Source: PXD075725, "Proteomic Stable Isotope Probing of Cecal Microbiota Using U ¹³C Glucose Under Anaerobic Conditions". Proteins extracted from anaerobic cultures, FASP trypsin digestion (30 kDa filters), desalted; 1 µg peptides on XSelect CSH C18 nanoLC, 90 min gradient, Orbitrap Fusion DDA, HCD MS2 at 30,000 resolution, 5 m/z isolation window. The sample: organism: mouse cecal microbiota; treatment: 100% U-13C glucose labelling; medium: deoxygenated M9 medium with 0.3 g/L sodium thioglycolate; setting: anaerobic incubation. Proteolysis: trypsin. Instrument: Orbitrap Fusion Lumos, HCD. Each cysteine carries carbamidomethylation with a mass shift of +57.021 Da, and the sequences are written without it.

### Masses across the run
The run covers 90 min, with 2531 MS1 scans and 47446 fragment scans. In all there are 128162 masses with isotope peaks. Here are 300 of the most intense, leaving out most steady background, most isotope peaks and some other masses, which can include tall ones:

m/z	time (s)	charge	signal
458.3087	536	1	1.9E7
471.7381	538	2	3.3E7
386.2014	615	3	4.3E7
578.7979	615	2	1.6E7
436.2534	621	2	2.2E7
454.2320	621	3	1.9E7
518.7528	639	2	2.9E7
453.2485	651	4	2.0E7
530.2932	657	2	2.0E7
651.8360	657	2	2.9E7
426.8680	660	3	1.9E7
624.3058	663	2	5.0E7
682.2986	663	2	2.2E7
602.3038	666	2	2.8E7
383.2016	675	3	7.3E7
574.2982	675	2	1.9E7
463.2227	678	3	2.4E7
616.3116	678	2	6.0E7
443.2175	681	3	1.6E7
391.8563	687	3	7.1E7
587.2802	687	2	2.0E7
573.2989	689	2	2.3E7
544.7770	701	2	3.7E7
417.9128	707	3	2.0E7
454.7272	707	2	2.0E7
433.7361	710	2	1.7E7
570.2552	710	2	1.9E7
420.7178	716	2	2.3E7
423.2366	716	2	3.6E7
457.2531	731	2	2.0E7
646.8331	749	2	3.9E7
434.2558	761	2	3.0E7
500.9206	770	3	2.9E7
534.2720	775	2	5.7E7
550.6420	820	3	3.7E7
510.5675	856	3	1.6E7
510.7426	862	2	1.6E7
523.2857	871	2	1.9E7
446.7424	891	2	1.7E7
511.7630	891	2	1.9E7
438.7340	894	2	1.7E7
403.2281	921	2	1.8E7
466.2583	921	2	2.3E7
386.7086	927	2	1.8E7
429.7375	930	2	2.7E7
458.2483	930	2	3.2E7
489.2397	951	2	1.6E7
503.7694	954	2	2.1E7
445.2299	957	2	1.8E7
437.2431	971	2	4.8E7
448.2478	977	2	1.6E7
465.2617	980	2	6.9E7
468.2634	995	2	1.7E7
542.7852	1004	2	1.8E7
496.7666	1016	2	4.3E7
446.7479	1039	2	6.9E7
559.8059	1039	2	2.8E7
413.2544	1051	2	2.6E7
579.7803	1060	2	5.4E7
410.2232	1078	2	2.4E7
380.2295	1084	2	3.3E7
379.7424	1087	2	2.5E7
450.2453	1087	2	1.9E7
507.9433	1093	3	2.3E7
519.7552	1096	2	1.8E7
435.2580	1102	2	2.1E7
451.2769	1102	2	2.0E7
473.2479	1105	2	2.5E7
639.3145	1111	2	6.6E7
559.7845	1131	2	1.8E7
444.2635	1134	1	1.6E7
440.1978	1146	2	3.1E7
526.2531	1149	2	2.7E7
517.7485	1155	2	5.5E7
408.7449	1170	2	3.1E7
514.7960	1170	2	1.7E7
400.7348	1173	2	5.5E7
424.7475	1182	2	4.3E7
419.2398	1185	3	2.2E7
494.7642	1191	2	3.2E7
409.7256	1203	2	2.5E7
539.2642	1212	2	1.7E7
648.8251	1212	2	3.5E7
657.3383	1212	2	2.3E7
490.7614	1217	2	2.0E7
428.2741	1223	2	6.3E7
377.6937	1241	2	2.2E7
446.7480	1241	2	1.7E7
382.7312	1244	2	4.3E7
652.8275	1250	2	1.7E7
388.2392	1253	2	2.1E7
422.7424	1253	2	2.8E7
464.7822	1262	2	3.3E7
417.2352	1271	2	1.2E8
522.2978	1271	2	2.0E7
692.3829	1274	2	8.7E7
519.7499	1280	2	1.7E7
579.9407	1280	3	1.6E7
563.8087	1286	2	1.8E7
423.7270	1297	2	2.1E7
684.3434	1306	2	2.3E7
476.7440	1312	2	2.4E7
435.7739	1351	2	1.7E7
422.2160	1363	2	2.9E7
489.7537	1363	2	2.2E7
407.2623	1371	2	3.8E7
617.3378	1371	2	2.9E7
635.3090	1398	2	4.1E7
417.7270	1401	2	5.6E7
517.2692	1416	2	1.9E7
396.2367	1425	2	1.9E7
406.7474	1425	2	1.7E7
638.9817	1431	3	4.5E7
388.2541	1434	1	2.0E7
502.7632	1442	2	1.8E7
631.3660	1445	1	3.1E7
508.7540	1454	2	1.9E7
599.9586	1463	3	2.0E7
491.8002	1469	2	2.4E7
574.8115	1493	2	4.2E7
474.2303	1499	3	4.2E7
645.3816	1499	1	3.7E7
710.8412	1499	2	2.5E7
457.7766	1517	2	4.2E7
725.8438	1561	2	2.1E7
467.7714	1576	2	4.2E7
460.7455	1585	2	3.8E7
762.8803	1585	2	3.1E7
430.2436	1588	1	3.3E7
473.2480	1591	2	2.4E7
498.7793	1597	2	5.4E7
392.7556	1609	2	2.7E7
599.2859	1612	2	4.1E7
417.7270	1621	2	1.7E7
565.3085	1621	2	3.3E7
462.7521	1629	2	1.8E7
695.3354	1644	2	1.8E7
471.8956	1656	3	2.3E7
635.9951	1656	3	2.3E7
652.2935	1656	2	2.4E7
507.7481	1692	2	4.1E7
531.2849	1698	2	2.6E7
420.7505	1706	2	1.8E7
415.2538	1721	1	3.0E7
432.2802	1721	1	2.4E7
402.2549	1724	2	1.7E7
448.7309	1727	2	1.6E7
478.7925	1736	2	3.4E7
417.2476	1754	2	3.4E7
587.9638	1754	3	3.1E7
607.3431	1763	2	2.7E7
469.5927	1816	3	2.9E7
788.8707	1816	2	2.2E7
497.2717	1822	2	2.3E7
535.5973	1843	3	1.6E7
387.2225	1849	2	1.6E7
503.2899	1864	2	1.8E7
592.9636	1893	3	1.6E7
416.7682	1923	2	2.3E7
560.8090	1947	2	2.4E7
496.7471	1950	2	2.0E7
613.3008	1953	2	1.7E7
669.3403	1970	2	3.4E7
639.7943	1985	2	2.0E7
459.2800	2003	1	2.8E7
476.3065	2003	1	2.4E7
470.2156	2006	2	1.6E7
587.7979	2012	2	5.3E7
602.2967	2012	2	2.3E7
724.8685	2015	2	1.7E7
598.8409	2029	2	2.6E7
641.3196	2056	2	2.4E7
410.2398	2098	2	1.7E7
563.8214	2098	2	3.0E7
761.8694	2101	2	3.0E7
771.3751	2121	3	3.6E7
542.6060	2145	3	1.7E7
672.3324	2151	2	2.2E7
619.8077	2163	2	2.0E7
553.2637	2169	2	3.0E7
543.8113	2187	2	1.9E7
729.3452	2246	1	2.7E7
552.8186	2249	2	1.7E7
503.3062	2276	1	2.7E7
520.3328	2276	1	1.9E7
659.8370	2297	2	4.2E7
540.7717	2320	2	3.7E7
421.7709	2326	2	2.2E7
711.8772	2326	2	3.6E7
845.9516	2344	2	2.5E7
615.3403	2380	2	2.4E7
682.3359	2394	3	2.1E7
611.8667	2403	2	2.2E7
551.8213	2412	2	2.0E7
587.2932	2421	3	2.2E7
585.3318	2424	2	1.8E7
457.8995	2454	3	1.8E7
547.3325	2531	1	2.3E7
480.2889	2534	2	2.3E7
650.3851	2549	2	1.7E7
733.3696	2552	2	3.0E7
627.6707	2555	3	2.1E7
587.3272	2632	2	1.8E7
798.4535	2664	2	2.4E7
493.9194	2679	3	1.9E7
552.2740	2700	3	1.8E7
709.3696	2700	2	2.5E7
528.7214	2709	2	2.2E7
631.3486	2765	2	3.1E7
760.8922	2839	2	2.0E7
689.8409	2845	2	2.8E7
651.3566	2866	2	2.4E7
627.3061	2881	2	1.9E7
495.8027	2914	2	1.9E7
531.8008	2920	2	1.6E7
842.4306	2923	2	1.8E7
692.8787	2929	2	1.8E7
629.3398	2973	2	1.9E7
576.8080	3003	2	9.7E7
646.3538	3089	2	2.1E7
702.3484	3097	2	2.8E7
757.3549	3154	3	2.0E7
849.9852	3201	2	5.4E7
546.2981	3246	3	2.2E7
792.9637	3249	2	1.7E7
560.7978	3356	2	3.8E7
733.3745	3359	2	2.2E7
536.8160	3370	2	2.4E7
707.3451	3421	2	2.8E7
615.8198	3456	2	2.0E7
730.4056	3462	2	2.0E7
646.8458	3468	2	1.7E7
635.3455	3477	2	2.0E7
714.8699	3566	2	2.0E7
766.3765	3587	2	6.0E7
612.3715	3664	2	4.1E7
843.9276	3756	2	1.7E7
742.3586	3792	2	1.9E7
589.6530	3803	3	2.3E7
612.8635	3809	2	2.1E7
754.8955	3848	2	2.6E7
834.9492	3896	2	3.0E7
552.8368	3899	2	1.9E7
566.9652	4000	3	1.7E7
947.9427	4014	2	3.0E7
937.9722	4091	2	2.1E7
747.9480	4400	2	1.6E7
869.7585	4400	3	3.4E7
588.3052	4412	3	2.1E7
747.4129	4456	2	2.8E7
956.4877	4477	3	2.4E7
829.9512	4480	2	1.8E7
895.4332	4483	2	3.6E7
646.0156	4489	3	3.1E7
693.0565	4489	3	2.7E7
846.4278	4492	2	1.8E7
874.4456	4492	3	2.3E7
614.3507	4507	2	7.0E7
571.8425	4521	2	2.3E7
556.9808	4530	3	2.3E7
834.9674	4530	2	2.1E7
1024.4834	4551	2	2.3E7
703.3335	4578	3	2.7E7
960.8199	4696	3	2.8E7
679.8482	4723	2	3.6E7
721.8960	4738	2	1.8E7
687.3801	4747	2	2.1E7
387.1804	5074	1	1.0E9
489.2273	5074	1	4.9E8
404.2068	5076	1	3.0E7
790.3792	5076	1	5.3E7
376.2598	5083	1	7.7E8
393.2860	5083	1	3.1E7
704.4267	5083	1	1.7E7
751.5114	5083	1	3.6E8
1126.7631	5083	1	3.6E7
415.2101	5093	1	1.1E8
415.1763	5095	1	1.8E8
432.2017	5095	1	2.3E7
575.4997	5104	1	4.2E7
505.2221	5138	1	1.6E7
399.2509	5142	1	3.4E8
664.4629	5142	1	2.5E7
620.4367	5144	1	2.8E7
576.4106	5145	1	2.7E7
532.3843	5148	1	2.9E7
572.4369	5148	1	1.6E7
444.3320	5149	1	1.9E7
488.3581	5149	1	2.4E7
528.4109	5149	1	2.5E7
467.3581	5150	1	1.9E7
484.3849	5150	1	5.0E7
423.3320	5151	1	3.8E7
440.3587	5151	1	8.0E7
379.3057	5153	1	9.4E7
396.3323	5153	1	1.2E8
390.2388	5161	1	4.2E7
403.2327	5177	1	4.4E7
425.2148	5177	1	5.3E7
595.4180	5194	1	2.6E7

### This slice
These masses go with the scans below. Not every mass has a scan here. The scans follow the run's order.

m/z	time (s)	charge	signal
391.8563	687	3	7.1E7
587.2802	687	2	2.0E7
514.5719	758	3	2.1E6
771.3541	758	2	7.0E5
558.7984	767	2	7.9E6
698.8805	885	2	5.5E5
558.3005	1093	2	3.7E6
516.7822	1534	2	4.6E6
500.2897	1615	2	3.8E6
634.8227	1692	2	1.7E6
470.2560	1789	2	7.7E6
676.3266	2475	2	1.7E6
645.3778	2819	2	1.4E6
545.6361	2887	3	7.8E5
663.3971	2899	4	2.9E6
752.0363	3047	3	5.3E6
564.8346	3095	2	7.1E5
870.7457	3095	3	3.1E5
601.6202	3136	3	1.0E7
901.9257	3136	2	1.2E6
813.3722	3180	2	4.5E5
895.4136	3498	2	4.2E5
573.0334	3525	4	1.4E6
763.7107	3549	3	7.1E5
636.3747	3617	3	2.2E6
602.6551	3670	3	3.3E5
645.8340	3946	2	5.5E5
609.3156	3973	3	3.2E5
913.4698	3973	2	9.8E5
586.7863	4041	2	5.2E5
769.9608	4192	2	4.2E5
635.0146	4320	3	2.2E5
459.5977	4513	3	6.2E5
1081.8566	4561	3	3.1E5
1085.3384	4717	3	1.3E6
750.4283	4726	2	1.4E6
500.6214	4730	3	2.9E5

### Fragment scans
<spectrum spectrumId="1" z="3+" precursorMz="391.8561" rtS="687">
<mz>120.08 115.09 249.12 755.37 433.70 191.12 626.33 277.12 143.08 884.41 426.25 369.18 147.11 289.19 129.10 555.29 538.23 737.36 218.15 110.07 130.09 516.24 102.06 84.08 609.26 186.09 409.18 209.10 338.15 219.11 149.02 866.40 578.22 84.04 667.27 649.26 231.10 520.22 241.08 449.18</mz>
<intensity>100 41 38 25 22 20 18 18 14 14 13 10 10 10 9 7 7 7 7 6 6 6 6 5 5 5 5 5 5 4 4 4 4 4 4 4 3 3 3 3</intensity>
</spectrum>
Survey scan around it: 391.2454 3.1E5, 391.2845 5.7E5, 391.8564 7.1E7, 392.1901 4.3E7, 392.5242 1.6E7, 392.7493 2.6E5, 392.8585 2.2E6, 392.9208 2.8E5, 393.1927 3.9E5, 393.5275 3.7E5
Candidate sequences: {"AAFEEAEHAAK": "very strong, 99%"}
Explained peaks: imm(E-H2O) = 84.04 | imm(K-NH3) = 84.08 | imm(E) = 102.06 | imm(H) = 110.07 | a2 = 115.09 | imm(F) = 120.08 | y1-H2O = 129.10 | y1-NH3 = 130.09 | b2 = 143.08 | y1 = 147.11 | internal AF-CO = 191.12 | internal HA = 209.10 | y2 = 218.15 | internal AF = 219.11 | internal FE-CO = 249.12 | internal FE = 277.12 | y3 = 289.19 | internal AEH = 338.15 | y7-H2O^2 = 369.18 | internal AEHA = 409.18 | y4 = 426.25 | y8-H2O^2 = 433.70 | y9^2 = 516.24 | y5 = 555.29 | y6 = 626.33 | y7-H2O = 737.36 | y7 = 755.37 | y8-H2O = 866.40 | y8 = 884.41

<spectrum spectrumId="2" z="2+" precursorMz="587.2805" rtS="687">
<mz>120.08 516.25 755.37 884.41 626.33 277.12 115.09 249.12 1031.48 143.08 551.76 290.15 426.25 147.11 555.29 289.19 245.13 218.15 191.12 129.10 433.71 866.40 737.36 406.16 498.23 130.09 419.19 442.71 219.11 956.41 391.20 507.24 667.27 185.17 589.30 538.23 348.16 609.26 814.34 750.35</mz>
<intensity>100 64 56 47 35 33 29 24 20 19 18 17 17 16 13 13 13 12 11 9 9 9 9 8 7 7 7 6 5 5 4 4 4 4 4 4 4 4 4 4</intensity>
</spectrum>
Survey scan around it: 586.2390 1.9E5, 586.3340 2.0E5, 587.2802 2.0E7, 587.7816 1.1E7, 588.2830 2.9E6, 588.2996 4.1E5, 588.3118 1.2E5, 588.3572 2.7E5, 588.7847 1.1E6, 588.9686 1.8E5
The same neutral mass as scan 1, in a different charge state and at about the same time. The peaks in common include scan 1's y2, y3, y4, y5, y6, y7, y8 and y9^2.
Candidate sequences: {"AAFEEAEHAAK": "very strong, 99%"}
Explained peaks: a2 = 115.09 | imm(F) = 120.08 | y1-H2O = 129.10 | y1-NH3 = 130.09 | b2 = 143.08 | y1 = 147.11 | internal AF-CO = 191.12 | y2 = 218.15 | internal AF = 219.11 | internal FE-CO = 249.12 | internal FE = 277.12 | y3 = 289.19 | b3 = 290.15 | internal AFE = 348.16 | a4 = 391.20 | internal FEE = 406.16 | b4 = 419.19 | y4 = 426.25 | y8-H2O^2 = 433.71 | y8^2 = 442.71 | y9-H2O^2 = 507.24 | y9^2 = 516.25 | y10^2 = 551.76 | y5 = 555.29 | y6 = 626.33 | y7-H2O = 737.36 | y7 = 755.37 | y8-H2O = 866.40 | y8 = 884.41 | b9 = 956.41 | y9 = 1031.48

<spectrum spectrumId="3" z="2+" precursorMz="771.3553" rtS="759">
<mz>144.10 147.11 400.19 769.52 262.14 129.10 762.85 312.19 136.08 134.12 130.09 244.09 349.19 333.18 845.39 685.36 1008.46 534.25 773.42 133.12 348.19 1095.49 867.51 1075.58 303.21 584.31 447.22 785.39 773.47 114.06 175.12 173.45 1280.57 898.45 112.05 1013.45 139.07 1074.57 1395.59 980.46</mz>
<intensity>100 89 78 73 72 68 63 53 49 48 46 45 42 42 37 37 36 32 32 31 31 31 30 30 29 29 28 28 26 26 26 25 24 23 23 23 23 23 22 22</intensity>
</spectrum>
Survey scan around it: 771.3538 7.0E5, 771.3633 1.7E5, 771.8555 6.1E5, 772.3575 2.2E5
Candidate sequences: {"RAGDIATCYSNADK": "very strong, 99%"}
Explained peaks: y1-H2O = 129.10 | y1-NH3 = 130.09 | imm(Y) = 136.08 | y1 = 147.11 | internal AGD = 244.09 | y2 = 262.14 | y3 = 333.18 | b4 = 400.19 | y4 = 447.22 | y5 = 534.25 | b6 = 584.31 | b7 = 685.36 | parent-NH3^2 = 762.85 | b8 = 845.39 | a9 = 980.46 | b9 = 1008.46 | b10 = 1095.49 | b12 = 1280.57 | b13 = 1395.59

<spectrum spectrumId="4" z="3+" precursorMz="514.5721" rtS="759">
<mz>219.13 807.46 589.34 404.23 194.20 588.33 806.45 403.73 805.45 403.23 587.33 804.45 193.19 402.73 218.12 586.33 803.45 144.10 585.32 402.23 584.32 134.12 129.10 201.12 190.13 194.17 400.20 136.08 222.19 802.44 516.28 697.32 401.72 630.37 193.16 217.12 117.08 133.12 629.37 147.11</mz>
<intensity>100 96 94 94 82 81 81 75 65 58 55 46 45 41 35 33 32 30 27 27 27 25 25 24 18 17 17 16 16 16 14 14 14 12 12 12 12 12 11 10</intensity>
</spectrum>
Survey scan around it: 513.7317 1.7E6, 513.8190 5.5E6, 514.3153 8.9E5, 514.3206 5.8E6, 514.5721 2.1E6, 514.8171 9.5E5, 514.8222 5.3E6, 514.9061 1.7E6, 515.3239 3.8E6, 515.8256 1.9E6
Same neutral mass as scan 3, at another charge and at about the same time. Shared peaks include scan 3's b4, b6 and y1.
Candidate sequences: {"RAGDIATCYSNADK": "strong, 90%"}
Explained peaks: y1-H2O = 129.10 | imm(Y) = 136.08 | y1 = 147.11 | b4 = 400.20 | b6 = 584.32 | y6 = 697.32

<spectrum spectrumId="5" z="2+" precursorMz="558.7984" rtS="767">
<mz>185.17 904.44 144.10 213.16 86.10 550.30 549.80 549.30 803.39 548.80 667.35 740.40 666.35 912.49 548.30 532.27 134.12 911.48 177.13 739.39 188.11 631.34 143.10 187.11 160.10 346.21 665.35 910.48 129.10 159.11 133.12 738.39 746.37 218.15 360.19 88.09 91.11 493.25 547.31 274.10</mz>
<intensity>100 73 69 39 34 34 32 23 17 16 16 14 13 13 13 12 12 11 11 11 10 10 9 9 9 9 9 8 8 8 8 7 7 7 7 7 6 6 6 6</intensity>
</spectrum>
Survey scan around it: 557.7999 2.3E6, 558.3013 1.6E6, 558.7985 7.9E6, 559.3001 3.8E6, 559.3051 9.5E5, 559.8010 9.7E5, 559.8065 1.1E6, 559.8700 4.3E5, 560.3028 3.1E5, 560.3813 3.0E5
Candidate sequences: {"IVTGDTPNTAK": "very strong, 99%"}
Explained peaks: imm(L/I) = 86.10 | y1-H2O = 129.10 | a2 = 185.17 | b2 = 213.16 | y2 = 218.15 | internal TGD = 274.10 | y10-H2O^2 = 493.25 | parent-H2O^2 = 549.80 | parent-H2O^2 iso1 = 550.30 | y6 = 631.34 | b7-H2O = 666.35 | y7 = 746.37 | y8 = 803.39 | y9 = 904.44

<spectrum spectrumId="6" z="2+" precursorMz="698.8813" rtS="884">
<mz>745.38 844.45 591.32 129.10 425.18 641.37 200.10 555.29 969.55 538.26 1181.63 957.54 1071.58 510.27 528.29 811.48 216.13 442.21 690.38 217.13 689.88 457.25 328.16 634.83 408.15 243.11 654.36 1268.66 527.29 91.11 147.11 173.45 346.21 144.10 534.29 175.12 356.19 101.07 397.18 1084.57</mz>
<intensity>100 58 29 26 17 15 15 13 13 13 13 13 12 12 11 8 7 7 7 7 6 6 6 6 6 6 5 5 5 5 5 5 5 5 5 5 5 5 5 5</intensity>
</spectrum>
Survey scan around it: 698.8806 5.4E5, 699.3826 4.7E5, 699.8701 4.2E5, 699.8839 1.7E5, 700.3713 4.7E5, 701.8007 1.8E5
Candidate sequences: {"KSPDGTGIIAGGPAR": "very strong, 99%"}
Explained peaks: y1 = 175.12 | b2 = 216.13 | y5 = 457.25 | y6 = 528.29 | y13^2 = 591.32 | y14^2 = 634.83 | y7 = 641.37 | parent-H2O^2 = 689.88 | parent-H2O^2 iso1 = 690.38 | y9 = 811.48 | y11 = 969.55 | y12 = 1084.57 | y13 = 1181.63 | y14 = 1268.66

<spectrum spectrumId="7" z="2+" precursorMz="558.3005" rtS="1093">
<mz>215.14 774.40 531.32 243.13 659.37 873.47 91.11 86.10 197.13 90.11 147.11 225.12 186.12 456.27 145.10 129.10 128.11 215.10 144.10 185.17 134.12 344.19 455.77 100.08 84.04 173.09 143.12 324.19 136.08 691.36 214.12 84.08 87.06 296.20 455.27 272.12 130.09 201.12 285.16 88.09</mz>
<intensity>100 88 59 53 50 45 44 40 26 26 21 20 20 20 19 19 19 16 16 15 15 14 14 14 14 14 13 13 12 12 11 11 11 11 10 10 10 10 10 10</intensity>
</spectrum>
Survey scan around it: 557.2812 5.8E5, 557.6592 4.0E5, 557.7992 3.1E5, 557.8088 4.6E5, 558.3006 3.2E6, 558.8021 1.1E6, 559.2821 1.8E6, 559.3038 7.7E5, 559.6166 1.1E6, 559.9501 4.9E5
Candidate sequences: {"ELVDGAPSTVK": "very strong, 99%"}
Explained peaks: imm(E-H2O) = 84.04 | imm(K-NH3) = 84.08 | imm(L/I) = 86.10 | y1-H2O = 129.10 | y1-NH3 = 130.09 | y1 = 147.11 | internal TV = 201.12 | internal VD = 215.10 | a2 = 215.14 | b2-H2O = 225.12 | b2 = 243.13 | internal VDG = 272.12 | b3-H2O = 324.19 | y5 = 531.32 | y7 = 659.37 | y8 = 774.40 | y9 = 873.47

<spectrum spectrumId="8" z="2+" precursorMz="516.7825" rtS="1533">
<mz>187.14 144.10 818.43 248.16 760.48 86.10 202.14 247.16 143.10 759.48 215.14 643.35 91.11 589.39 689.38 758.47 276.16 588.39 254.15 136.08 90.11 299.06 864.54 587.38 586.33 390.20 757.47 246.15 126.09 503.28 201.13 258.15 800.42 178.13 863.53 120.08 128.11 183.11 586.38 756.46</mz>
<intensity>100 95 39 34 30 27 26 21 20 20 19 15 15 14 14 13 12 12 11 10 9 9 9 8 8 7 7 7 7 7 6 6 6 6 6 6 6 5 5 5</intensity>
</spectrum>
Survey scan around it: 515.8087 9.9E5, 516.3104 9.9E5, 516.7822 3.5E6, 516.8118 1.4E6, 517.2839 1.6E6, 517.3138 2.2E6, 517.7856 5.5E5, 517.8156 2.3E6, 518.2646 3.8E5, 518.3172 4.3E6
Candidate sequences: {"TIESVLNEK": "very strong, 99%"}
Explained peaks: imm(L/I) = 86.10 | a2 = 187.14 | b2 = 215.14 | y2-H2O = 258.15 | y2 = 276.16 | y3 = 390.20 | y4 = 503.28 | y6 = 689.38 | y7-H2O = 800.42 | y7 = 818.43

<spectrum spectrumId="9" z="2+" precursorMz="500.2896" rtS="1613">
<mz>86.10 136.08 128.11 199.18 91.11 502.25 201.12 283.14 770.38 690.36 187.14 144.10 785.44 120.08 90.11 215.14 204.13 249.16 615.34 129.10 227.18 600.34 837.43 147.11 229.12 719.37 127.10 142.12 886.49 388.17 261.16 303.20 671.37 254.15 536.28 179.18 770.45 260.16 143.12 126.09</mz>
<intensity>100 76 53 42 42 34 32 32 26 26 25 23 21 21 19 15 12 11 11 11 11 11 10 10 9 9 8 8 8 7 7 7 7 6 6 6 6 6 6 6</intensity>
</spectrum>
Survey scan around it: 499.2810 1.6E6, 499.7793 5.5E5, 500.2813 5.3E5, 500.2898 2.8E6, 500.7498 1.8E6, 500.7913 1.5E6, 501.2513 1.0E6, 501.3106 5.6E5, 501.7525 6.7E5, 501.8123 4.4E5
Candidate sequences: {"LTGIIPEEK": "very strong, 99%"}
Explained peaks: imm(L/I) = 86.10 | y1-H2O = 129.10 | y1 = 147.11 | a2 = 187.14 | b2 = 215.14 | b3-H2O = 254.15 | y4 = 502.25 | y5 = 615.34 | y7 = 785.44 | y8 = 886.49

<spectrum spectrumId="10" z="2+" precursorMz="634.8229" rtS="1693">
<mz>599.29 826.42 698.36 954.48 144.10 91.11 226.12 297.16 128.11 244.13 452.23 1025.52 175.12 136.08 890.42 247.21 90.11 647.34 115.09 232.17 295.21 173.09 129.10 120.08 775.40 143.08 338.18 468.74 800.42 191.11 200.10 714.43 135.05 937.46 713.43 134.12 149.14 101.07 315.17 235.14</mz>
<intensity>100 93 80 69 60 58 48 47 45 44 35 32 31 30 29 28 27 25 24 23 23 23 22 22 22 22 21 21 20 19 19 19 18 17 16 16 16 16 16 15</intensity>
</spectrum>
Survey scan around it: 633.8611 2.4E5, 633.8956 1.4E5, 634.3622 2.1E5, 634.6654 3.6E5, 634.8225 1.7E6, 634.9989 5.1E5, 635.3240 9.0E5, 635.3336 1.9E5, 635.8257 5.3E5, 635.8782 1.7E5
Candidate sequences: {"AATAQQVFNYR": "very strong, 99%"}
Explained peaks: imm(Q) = 101.07 | a2 = 115.09 | imm(F) = 120.08 | imm(Y) = 136.08 | b2 = 143.08 | internal AT = 173.09 | y1 = 175.12 | internal AQ = 200.10 | b3-H2O = 226.12 | b3 = 244.13 | b4-H2O = 297.16 | b4 = 315.17 | y2 = 338.18 | y3 = 452.23 | y4 = 599.29 | y5 = 698.36 | y6 = 826.42 | y7-NH3 = 937.46 | y7 = 954.48 | y8 = 1025.52

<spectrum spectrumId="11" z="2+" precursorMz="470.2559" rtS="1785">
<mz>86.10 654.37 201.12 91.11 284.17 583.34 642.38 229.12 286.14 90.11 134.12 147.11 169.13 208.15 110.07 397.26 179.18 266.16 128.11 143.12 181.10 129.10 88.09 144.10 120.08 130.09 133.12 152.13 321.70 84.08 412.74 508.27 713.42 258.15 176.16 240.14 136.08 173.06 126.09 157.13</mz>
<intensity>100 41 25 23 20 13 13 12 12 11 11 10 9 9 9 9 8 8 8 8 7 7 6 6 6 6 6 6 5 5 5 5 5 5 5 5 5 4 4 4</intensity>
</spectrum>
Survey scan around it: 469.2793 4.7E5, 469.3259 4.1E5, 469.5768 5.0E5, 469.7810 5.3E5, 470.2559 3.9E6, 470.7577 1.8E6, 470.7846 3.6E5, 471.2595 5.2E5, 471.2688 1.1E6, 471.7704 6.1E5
Candidate sequences: {"DGIAWLHK": "very strong, 99%"}
Explained peaks: imm(K-NH3) = 84.08 | imm(L/I) = 86.10 | imm(H) = 110.07 | y1-H2O = 129.10 | y1-NH3 = 130.09 | y1 = 147.11 | b2 = 173.06 | a3 = 258.15 | y2-H2O = 266.16 | y2 = 284.17 | b3 = 286.14 | y3 = 397.26 | y7^2 = 412.74 | internal AWLH = 508.27 | y4 = 583.34 | y5 = 654.37

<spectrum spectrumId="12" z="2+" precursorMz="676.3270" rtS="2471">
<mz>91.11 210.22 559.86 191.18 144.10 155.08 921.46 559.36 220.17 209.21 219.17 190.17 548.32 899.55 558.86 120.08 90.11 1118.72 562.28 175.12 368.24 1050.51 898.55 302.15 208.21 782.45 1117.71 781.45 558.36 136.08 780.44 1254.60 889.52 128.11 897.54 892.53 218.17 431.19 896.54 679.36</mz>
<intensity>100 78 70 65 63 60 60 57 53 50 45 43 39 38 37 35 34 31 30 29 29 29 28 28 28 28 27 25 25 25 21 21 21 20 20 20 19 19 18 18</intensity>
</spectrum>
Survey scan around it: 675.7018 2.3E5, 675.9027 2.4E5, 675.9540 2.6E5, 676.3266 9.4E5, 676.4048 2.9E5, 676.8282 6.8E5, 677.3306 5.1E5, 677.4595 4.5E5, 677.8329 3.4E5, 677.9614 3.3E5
Candidate sequences: {"PGFEGGQMPLYR": "very strong, 99%"}
Explained peaks: imm(F) = 120.08 | imm(Y) = 136.08 | b2 = 155.08 | y1 = 175.12 | b3 = 302.15 | b4 = 431.19 | y4 = 548.32 | y5 = 679.36 | y8 = 921.46 | y9 = 1050.51 | y11 = 1254.60

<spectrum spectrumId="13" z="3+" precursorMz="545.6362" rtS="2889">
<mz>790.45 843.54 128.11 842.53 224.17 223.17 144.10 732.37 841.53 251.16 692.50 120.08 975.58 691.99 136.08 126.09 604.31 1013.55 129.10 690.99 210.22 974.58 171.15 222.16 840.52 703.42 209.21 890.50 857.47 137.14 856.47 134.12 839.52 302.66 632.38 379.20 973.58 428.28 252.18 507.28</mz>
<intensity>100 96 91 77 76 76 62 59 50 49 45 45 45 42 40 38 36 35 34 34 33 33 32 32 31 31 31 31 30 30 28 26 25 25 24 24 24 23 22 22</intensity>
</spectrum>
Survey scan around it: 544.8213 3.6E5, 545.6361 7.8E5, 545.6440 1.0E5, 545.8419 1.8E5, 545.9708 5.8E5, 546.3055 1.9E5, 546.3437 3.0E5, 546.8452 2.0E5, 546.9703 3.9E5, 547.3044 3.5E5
Candidate sequences: {"KYSPQQLSAMILQK": "strong, 90%"}
Explained peaks: y1-H2O = 129.10 | imm(Y) = 136.08 | b5^2 = 302.66 | b3 = 379.20 | b5 = 604.31 | y5 = 632.38 | y6 = 703.42 | b6 = 732.37 | y7 = 790.45

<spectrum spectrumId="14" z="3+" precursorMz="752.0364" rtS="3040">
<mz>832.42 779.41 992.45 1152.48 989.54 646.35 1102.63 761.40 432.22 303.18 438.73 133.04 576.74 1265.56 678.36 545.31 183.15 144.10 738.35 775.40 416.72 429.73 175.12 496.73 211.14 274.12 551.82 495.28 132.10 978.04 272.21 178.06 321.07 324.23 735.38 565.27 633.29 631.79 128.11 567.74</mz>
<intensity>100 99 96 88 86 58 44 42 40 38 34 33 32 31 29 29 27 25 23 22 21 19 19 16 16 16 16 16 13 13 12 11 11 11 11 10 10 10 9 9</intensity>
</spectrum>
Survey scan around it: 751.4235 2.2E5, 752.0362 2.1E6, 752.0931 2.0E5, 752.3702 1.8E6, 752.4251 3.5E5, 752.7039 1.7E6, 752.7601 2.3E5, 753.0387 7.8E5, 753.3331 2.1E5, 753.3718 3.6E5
Candidate sequences: {"ALEHNLTPILCCGE[+14.0157]SLEQR": "very weak, 30%", "ALEHNLTPILCCGESLE[+14.0157]QR": "very weak, 5%"}
Explained peaks, assuming the first: imm(C(cam)) = 133.04 | y1 = 175.12 | internal PI-CO = 183.15 | internal PI = 211.14 | internal LC = 274.12 | y2 = 303.18 | internal CC = 321.07 | internal PIL = 324.23 | b8-H2O^2 = 429.73 | y3 = 432.22 | b8^2 = 438.73 | b9^2 = 495.28 | y8^2 = 496.73 | y4 = 545.31 | b10^2 = 551.82 | b5 = 565.27 | y9-H2O^2 = 567.74 | y9^2 = 576.74 | y10^2 = 633.29 | b6 = 678.36 | y12^2 = 738.35 | b7-H2O = 761.40 | y6 = 775.40 | b7 = 779.41 | y7 = 832.42 | b9 = 989.54 | y8 = 992.45 | b10 = 1102.63 | y9 = 1152.48 | y10 = 1265.56

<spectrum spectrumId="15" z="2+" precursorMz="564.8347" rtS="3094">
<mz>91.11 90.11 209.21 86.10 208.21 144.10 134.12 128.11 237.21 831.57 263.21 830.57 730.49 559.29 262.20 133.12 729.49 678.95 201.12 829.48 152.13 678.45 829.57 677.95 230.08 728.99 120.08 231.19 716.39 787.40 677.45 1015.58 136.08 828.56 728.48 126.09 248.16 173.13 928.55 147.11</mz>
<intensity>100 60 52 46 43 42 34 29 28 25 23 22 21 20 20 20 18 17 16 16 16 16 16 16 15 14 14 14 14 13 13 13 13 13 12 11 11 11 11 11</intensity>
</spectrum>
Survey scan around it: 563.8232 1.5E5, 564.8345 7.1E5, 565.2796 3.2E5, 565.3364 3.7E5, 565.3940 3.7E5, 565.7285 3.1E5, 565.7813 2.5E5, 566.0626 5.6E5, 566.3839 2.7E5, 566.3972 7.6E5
Candidate sequences: {"ISVINNLLDK": "strong, 90%"}
Explained peaks: imm(L/I) = 86.10 | y1 = 147.11 | a2 = 173.13 | b2 = 201.12 | y6 = 716.39 | y7 = 829.48 | y8 = 928.55 | y9 = 1015.58

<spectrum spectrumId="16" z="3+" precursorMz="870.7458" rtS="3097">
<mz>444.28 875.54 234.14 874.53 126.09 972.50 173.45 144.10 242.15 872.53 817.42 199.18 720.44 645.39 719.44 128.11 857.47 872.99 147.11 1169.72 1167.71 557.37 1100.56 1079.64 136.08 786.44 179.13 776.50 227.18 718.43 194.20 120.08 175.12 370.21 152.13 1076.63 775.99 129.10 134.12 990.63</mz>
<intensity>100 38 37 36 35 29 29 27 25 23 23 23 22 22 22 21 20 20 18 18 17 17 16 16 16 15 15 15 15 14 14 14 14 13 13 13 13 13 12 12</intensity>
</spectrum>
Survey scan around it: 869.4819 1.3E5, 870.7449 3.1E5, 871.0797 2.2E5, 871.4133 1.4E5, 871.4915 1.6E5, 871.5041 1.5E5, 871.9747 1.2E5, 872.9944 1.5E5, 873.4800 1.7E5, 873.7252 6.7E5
Candidate sequences: {"IQQAGGYVSFNCGGAQDANDLPISK": "strong, 90%"}
Explained peaks: imm(F) = 120.08 | y1-H2O = 129.10 | imm(Y) = 136.08 | y1 = 147.11 | y2 = 234.14 | b2 = 242.15 | b3 = 370.21 | y4 = 444.28 | y5 = 557.37 | y7 = 786.44 | b8 = 817.42 | y8 = 857.47 | y9 = 972.50 | y10 = 1100.56

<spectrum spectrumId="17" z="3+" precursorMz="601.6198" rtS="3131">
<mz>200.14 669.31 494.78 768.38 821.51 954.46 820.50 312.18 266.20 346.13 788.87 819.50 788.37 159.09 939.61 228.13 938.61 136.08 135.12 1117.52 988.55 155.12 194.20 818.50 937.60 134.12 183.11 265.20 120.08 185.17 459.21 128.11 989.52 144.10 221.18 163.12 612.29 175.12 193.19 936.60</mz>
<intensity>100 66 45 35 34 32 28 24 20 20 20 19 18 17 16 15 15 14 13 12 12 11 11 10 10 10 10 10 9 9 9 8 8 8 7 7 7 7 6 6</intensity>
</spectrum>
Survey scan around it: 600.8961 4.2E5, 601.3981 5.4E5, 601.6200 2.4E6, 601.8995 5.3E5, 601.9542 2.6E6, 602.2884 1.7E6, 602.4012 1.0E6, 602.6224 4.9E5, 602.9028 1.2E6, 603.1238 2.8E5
Candidate sequences: {"NITEDLYWVGANDHR": "very strong, 99%"}
Explained peaks: imm(Y) = 136.08 | imm(W) = 159.09 | y1 = 175.12 | a2 = 200.14 | b2 = 228.13 | y2 = 312.18 | internal TED = 346.13 | internal ITED = 459.21 | y5 = 612.29 | y6 = 669.31 | y7 = 768.38 | y13^2 = 788.37 | y13^2 iso1 = 788.87 | y8 = 954.46 | y9 = 1117.52

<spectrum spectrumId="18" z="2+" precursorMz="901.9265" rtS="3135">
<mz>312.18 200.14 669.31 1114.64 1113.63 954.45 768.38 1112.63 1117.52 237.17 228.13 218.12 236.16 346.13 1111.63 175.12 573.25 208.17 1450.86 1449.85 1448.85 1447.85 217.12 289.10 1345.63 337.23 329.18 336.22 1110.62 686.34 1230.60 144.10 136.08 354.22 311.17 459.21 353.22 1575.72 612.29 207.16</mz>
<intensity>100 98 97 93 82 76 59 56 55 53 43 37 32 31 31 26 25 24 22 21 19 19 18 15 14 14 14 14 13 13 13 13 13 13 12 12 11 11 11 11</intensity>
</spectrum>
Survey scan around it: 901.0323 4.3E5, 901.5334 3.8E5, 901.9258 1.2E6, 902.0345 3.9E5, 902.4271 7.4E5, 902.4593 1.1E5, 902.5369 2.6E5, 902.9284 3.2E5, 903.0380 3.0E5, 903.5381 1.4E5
The same neutral mass as scan 17, in a different charge state and at about the same time. Recurring here: scan 17's b2, y1, y2, y5, y6, y7, y8 and y9.
Candidate sequences: {"NITEDLYWVGANDHR": "very strong, 99%"}
Explained peaks: imm(Y) = 136.08 | y1 = 175.12 | a2 = 200.14 | b2 = 228.13 | b3-H2O = 311.17 | y2 = 312.18 | b3 = 329.18 | internal TED = 346.13 | internal ITED = 459.21 | b5 = 573.25 | y5 = 612.29 | y6 = 669.31 | b6 = 686.34 | y7 = 768.38 | y8 = 954.45 | y9 = 1117.52 | y10 = 1230.60 | y11 = 1345.63 | y13 = 1575.72

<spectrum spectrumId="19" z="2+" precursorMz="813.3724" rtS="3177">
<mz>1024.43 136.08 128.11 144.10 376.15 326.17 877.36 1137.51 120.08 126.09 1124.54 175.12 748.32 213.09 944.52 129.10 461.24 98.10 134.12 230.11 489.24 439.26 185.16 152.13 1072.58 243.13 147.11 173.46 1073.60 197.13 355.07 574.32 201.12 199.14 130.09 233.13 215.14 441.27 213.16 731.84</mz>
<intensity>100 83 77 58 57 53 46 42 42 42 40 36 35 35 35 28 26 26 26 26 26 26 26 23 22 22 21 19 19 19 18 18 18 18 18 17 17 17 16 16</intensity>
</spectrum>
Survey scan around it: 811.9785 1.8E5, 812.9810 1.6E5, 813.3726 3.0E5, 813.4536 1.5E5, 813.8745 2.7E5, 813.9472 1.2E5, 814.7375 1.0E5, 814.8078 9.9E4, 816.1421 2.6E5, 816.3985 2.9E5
Candidate sequences: {"YPN[+0.9840]LLFENCAGGGGR": "very strong, 98%"}
Explained peaks: imm(F) = 120.08 | imm(Y) = 136.08 | y1 = 175.12 | a2 = 233.13 | internal PN[+0.9840]L = 326.17 | b3 = 376.15 | internal PN[+0.9840]LL = 439.26 | a4 = 461.24 | b4 = 489.24 | y14^2 = 731.84 | y8 = 748.32 | y9 = 877.36 | y10 = 1024.43 | y11 = 1137.51

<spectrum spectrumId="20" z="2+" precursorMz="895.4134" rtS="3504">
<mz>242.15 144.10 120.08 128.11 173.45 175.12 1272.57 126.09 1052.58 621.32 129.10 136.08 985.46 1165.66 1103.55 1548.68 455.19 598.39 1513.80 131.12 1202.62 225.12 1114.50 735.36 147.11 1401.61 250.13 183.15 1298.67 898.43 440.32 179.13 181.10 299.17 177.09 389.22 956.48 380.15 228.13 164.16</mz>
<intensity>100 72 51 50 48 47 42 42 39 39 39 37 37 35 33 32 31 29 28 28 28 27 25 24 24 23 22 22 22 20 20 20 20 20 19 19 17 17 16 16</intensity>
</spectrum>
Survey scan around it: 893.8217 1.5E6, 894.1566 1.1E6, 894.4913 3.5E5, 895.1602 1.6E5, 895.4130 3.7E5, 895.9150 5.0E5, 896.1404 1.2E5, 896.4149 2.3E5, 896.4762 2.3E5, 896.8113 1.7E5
Candidate sequences: {"IQFEGTESYNPMAFR": "very strong, 99%"}
Explained peaks: imm(F) = 120.08 | imm(Y) = 136.08 | y1 = 175.12 | b2-NH3 = 225.12 | b2 = 242.15 | internal ESY = 380.15 | b3 = 389.22 | y5 = 621.32 | y6 = 735.36 | y7 = 898.43 | y8 = 985.46 | y9 = 1114.50 | y11 = 1272.57 | y12 = 1401.61 | y13 = 1548.68

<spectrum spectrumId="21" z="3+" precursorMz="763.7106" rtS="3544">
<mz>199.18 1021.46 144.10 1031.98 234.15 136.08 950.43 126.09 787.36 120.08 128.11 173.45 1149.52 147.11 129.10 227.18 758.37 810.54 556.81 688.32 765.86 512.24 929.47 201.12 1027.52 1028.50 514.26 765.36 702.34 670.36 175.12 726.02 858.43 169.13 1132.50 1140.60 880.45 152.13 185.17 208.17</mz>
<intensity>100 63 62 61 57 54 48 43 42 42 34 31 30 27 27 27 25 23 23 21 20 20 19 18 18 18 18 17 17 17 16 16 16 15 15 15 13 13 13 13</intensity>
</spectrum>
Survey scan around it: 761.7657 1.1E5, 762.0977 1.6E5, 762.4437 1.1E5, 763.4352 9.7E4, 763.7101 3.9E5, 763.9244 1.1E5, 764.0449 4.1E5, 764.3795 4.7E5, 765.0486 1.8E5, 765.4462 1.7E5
Candidate sequences: {"IIGDHTDKFIQAYFQYDSK": "very strong, 99%"}
Explained peaks: imm(F) = 120.08 | y1-H2O = 129.10 | imm(Y) = 136.08 | y1 = 147.11 | a2 = 199.18 | b2 = 227.18 | y2 = 234.15 | y4 = 512.24 | b9^2 = 514.26 | b12^2 = 670.36 | y17^3 = 688.32 | y18^3 = 726.02 | y6 = 787.36 | b8 = 880.45 | y7 = 950.43 | y8 = 1021.46 | b9 = 1027.52 | b17^2 = 1028.50 | y17^2 = 1031.98 | y9-NH3 = 1132.50 | b10 = 1140.60 | y9 = 1149.52

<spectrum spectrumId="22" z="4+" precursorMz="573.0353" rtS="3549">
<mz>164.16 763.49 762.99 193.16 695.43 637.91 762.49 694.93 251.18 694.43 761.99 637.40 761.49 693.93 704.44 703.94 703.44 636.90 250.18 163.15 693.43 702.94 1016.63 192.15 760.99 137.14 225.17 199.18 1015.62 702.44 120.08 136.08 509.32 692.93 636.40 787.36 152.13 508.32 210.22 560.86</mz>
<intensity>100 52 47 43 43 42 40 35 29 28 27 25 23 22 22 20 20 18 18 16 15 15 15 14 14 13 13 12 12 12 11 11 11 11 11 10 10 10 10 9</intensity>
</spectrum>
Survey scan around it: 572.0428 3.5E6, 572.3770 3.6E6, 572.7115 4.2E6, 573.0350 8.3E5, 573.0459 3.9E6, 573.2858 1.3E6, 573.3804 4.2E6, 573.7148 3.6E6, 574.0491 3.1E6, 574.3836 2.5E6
Candidate sequences: {"IIGDHTDKFIQAYFQYDSK": "weak, 60%"}
Explained peaks: imm(F) = 120.08 | imm(Y) = 136.08 | a2 = 199.18 | y6 = 787.36

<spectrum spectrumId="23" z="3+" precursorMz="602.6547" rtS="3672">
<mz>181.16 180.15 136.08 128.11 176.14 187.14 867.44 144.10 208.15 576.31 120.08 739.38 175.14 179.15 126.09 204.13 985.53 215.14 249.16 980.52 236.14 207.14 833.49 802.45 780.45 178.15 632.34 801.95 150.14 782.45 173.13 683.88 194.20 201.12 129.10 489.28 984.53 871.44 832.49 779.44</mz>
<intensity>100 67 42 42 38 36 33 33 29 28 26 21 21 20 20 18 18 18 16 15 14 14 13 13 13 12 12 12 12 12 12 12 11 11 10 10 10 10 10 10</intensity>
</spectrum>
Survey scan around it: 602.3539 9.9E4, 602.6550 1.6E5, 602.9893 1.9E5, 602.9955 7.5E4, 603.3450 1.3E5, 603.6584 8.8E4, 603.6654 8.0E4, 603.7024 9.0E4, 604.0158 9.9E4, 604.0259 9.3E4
Candidate sequences: {"GQTGQQLLLGAYSSLNR": "strong, 90%"}
Explained peaks: imm(Y) = 136.08 | y4 = 489.28 | y5 = 576.31 | y6 = 739.38 | y8 = 867.44 | y9 = 980.52

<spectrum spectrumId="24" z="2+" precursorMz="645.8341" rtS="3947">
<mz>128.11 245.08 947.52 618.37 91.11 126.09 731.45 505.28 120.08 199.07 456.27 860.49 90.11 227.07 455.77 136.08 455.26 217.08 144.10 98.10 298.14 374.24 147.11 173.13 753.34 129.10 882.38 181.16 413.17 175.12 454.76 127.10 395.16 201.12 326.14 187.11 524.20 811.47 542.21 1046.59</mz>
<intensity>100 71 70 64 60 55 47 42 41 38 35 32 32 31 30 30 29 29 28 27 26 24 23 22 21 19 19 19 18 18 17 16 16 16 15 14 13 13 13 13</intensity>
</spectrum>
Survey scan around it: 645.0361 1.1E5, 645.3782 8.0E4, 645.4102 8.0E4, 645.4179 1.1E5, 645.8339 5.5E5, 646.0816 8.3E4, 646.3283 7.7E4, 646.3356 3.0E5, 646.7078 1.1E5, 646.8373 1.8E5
Candidate sequences: {"EDVSEIIMNIK": "very strong, 99%"}
Explained peaks: y1-H2O = 129.10 | y1 = 147.11 | a2 = 217.08 | b2-H2O = 227.07 | b2 = 245.08 | b3-H2O = 326.14 | y3 = 374.24 | b4-H2O = 413.17 | y4 = 505.28 | b5-H2O = 542.21 | y5 = 618.37 | y6 = 731.45 | y7 = 860.49 | y8 = 947.52 | y9 = 1046.59

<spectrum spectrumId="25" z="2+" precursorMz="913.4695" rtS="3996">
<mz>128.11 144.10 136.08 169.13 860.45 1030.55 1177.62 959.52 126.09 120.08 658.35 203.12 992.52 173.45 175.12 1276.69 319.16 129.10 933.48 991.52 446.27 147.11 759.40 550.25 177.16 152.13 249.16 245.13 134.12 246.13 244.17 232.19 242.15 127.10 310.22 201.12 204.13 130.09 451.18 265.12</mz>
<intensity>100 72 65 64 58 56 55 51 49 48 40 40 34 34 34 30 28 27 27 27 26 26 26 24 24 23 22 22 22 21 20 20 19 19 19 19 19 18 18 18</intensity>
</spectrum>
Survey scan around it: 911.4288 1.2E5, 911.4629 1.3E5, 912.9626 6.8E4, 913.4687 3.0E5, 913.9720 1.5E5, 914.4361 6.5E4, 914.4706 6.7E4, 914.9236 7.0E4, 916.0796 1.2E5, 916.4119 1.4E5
Candidate sequences: {"ADTYVVFAVTTPDIGTR": "very strong, 99%"}
Explained peaks: imm(F) = 120.08 | imm(Y) = 136.08 | y1 = 175.12 | y4 = 446.27 | b4 = 451.18 | b5 = 550.25 | y6 = 658.35 | y7 = 759.40 | y8 = 860.45 | y9 = 959.52 | y10 = 1030.55 | y11 = 1177.62 | y12 = 1276.69

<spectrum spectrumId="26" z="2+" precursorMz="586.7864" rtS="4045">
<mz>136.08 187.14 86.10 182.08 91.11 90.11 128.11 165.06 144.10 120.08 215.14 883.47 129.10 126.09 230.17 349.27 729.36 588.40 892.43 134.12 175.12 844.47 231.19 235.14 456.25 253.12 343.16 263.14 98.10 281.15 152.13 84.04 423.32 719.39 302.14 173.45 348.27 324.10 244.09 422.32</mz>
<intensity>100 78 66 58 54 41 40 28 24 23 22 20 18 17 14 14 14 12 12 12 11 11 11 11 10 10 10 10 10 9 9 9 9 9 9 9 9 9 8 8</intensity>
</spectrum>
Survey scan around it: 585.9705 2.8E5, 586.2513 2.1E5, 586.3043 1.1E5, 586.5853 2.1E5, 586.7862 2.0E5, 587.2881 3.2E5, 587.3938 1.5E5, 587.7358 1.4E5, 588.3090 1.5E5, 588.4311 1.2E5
Candidate sequences: {"IGGEVLCYVY": "strong, 90%"}
Explained peaks: imm(E-H2O) = 84.04 | imm(L/I) = 86.10 | imm(Y) = 136.08 | y1 = 182.08 | internal GGE = 244.09 | y2-H2O = 263.14 | y2 = 281.15 | internal GGEV = 343.16 | b5 = 456.25 | b7 = 729.36 | b8 = 892.43

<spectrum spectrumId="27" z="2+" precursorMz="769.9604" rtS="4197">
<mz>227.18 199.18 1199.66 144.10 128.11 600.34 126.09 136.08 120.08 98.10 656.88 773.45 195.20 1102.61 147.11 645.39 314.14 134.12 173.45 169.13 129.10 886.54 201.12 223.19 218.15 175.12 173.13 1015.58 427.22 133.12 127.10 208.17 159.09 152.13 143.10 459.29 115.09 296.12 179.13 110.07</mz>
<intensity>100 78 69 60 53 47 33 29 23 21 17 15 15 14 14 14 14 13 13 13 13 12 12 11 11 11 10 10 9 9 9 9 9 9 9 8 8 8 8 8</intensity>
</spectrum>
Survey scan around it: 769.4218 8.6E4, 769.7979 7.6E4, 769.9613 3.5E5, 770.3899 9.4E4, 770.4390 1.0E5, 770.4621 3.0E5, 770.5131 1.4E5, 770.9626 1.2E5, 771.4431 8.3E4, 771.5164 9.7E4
Candidate sequences: {"IIIPSEIQSVAGLAK": "very strong, 99%"}
Explained peaks: y1-H2O = 129.10 | y1 = 147.11 | a2 = 199.18 | y2-NH3 = 201.12 | y2 = 218.15 | b2 = 227.18 | internal PSE-H2O = 296.12 | internal PSE = 314.14 | internal IPSE = 427.22 | y5 = 459.29 | y12^2 = 600.34 | y7 = 645.39 | y13^2 = 656.88 | y8 = 773.45 | y9 = 886.54 | y10 = 1015.58 | y11 = 1102.61 | y12 = 1199.66

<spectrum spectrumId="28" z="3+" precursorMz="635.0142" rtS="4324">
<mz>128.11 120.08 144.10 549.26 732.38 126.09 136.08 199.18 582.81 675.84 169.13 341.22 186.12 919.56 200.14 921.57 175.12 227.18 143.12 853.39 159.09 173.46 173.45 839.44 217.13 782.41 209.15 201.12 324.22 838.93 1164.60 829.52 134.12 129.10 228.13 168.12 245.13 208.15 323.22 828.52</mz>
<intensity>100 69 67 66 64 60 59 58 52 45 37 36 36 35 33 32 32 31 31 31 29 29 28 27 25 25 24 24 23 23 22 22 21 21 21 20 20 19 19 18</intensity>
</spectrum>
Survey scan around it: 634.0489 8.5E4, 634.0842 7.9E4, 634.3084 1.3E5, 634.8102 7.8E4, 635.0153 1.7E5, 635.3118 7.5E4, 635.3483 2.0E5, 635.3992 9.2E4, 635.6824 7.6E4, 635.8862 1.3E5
Candidate sequences: {"LLNVIGEPIDHLADLDR": "strong, 90%"}
Explained peaks: y1 = 175.12 | a2 = 199.18 | b2 = 227.18 | b3 = 341.22 | y10^2 = 582.81 | y12^2 = 675.84 | y13^2 = 732.38 | y15^2 = 838.93 | y7 = 839.44 | y10 = 1164.60

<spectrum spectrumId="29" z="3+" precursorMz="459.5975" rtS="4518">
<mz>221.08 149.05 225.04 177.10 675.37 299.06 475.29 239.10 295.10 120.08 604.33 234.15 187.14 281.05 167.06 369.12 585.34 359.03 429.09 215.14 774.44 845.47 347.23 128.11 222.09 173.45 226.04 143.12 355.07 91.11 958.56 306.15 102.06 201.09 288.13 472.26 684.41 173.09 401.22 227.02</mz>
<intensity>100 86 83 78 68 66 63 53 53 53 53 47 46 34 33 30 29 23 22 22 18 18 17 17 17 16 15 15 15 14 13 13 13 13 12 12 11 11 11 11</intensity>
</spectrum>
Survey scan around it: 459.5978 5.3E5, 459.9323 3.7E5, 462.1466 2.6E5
Candidate sequences: {"GFTILAVAEGAISK": "very strong, 99%"}
Explained peaks: imm(E) = 102.06 | imm(F) = 120.08 | a2 = 177.10 | y2 = 234.15 | b3-H2O = 288.13 | b3 = 306.15 | y3 = 347.23 | b4-H2O = 401.22 | y5 = 475.29 | b6-H2O = 585.34 | y6 = 604.33 | y7 = 675.37 | b7-H2O = 684.41 | y8 = 774.44 | y9 = 845.47 | y10 = 958.56

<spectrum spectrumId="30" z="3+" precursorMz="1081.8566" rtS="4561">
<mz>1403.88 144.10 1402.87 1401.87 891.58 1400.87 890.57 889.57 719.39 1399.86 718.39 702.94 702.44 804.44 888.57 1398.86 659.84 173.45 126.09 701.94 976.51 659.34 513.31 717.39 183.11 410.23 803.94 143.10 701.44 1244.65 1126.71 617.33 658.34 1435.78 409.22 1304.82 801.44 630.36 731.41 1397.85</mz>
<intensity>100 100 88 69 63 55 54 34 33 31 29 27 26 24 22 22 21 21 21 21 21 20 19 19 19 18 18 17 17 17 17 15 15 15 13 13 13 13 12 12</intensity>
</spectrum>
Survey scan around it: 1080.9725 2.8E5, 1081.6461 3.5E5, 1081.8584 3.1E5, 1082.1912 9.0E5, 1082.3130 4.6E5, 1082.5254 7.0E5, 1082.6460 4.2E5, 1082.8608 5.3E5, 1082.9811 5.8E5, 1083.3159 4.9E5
Candidate sequences: {"SQSIAENYITQGVVGIFGCNEGSTTGAGNAIK": "weak, 60%"}
Explained peaks: y7 = 630.36 | y8 = 731.41 | y11 = 976.51

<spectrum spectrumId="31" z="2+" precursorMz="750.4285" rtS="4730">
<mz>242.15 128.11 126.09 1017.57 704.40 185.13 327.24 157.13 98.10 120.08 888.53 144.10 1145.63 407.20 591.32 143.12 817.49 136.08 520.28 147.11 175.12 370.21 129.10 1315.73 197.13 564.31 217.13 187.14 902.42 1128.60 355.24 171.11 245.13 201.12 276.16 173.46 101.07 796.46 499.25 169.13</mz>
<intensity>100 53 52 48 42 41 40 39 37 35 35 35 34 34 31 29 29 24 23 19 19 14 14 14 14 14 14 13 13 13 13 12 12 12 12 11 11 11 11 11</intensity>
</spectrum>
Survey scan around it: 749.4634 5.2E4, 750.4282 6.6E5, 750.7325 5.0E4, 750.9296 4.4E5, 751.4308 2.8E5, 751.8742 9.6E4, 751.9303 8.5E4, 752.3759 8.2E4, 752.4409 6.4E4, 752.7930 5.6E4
Candidate sequences: {"IAGLQEAILAIMEK": "very strong, 99%"}
Explained peaks: imm(Q) = 101.07 | y1-H2O = 129.10 | internal GL-CO = 143.12 | y1 = 147.11 | a2 = 157.13 | internal GL = 171.11 | b2 = 185.13 | b3 = 242.15 | y2 = 276.16 | a4 = 327.24 | b4 = 355.24 | internal AGLQ = 370.21 | y3 = 407.20 | y4 = 520.28 | y10-H2O^2 = 564.31 | y5 = 591.32 | y6 = 704.40 | b8 = 796.46 | y7 = 817.49 | y8 = 888.53 | y9 = 1017.57 | y10-NH3 = 1128.60 | y10 = 1145.63 | y12 = 1315.73

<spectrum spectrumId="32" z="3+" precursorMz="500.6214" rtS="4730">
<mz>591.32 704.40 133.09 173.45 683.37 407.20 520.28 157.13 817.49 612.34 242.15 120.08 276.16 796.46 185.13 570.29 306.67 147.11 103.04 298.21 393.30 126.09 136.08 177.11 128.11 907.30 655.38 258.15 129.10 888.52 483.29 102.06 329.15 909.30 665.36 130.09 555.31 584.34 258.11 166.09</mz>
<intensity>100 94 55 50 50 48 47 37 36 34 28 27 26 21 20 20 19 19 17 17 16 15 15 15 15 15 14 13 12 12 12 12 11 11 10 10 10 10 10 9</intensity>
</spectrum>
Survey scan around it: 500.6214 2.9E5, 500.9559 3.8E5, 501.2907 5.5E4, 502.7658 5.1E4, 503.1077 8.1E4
The same neutral mass as scan 31, at another charge and at about the same time. The peaks in common include scan 31's y1, y2, y3, y4, y5, y6, y7 and y8.
Candidate sequences: {"IAGLQEAILAIMEK": "very strong, 99%"}
Explained peaks: imm(E) = 102.06 | y1-H2O = 129.10 | y1-NH3 = 130.09 | y1 = 147.11 | a2 = 157.13 | b2 = 185.13 | b3 = 242.15 | internal QE = 258.11 | y2-H2O = 258.15 | y2 = 276.16 | internal AIL = 298.21 | internal QEA = 329.15 | y3 = 407.20 | b5 = 483.29 | y4 = 520.28 | a6 = 584.34 | y5 = 591.32 | b6 = 612.34 | a7 = 655.38 | b7-H2O = 665.36 | b7 = 683.37 | y6 = 704.40 | b8 = 796.46 | y7 = 817.49 | y8 = 888.52

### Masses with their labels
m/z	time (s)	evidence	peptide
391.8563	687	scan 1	AAFEEAEHAAK
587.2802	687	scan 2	AAFEEAEHAAK
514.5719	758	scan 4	RAGDIATCYSNADK
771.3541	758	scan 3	RAGDIATCYSNADK
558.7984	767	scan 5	IVTGDTPNTAK
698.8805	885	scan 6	KSPDGTGIIAGGPAR
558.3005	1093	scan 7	ELVDGAPSTVK
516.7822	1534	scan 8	TIESVLNEK
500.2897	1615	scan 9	LTGIIPEEK
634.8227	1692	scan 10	AATAQQVFNYR
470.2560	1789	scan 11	DGIAWLHK
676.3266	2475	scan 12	PGFEGGQMPLYR
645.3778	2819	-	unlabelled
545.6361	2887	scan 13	KYSPQQLSAMILQK
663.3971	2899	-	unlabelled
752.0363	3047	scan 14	ALEHNLTPILCCGE[+14.0157]SLEQR (only a guess)
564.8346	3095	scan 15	ISVINNLLDK
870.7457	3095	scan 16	IQQAGGYVSFNCGGAQDANDLPISK
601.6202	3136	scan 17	NITEDLYWVGANDHR
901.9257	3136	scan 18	NITEDLYWVGANDHR
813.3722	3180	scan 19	YPN[+0.9840]LLFENCAGGGGR
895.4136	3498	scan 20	IQFEGTESYNPMAFR
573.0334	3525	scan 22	IIGDHTDKFIQAYFQYDSK (uncertain)
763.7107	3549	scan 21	IIGDHTDKFIQAYFQYDSK
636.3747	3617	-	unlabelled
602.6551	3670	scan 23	GQTGQQLLLGAYSSLNR
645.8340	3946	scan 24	EDVSEIIMNIK
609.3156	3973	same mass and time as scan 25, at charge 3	ADTYVVFAVTTPDIGTR
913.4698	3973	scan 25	ADTYVVFAVTTPDIGTR
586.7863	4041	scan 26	IGGEVLCYVY
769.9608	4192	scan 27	IIIPSEIQSVAGLAK
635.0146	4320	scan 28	LLNVIGEPIDHLADLDR
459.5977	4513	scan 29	GFTILAVAEGAISK
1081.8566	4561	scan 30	SQSIAENYITQGVVGIFGCNEGSTTGAGNAIK (uncertain)
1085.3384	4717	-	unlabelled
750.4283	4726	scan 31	IAGLQEAILAIMEK
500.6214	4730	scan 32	IAGLQEAILAIMEK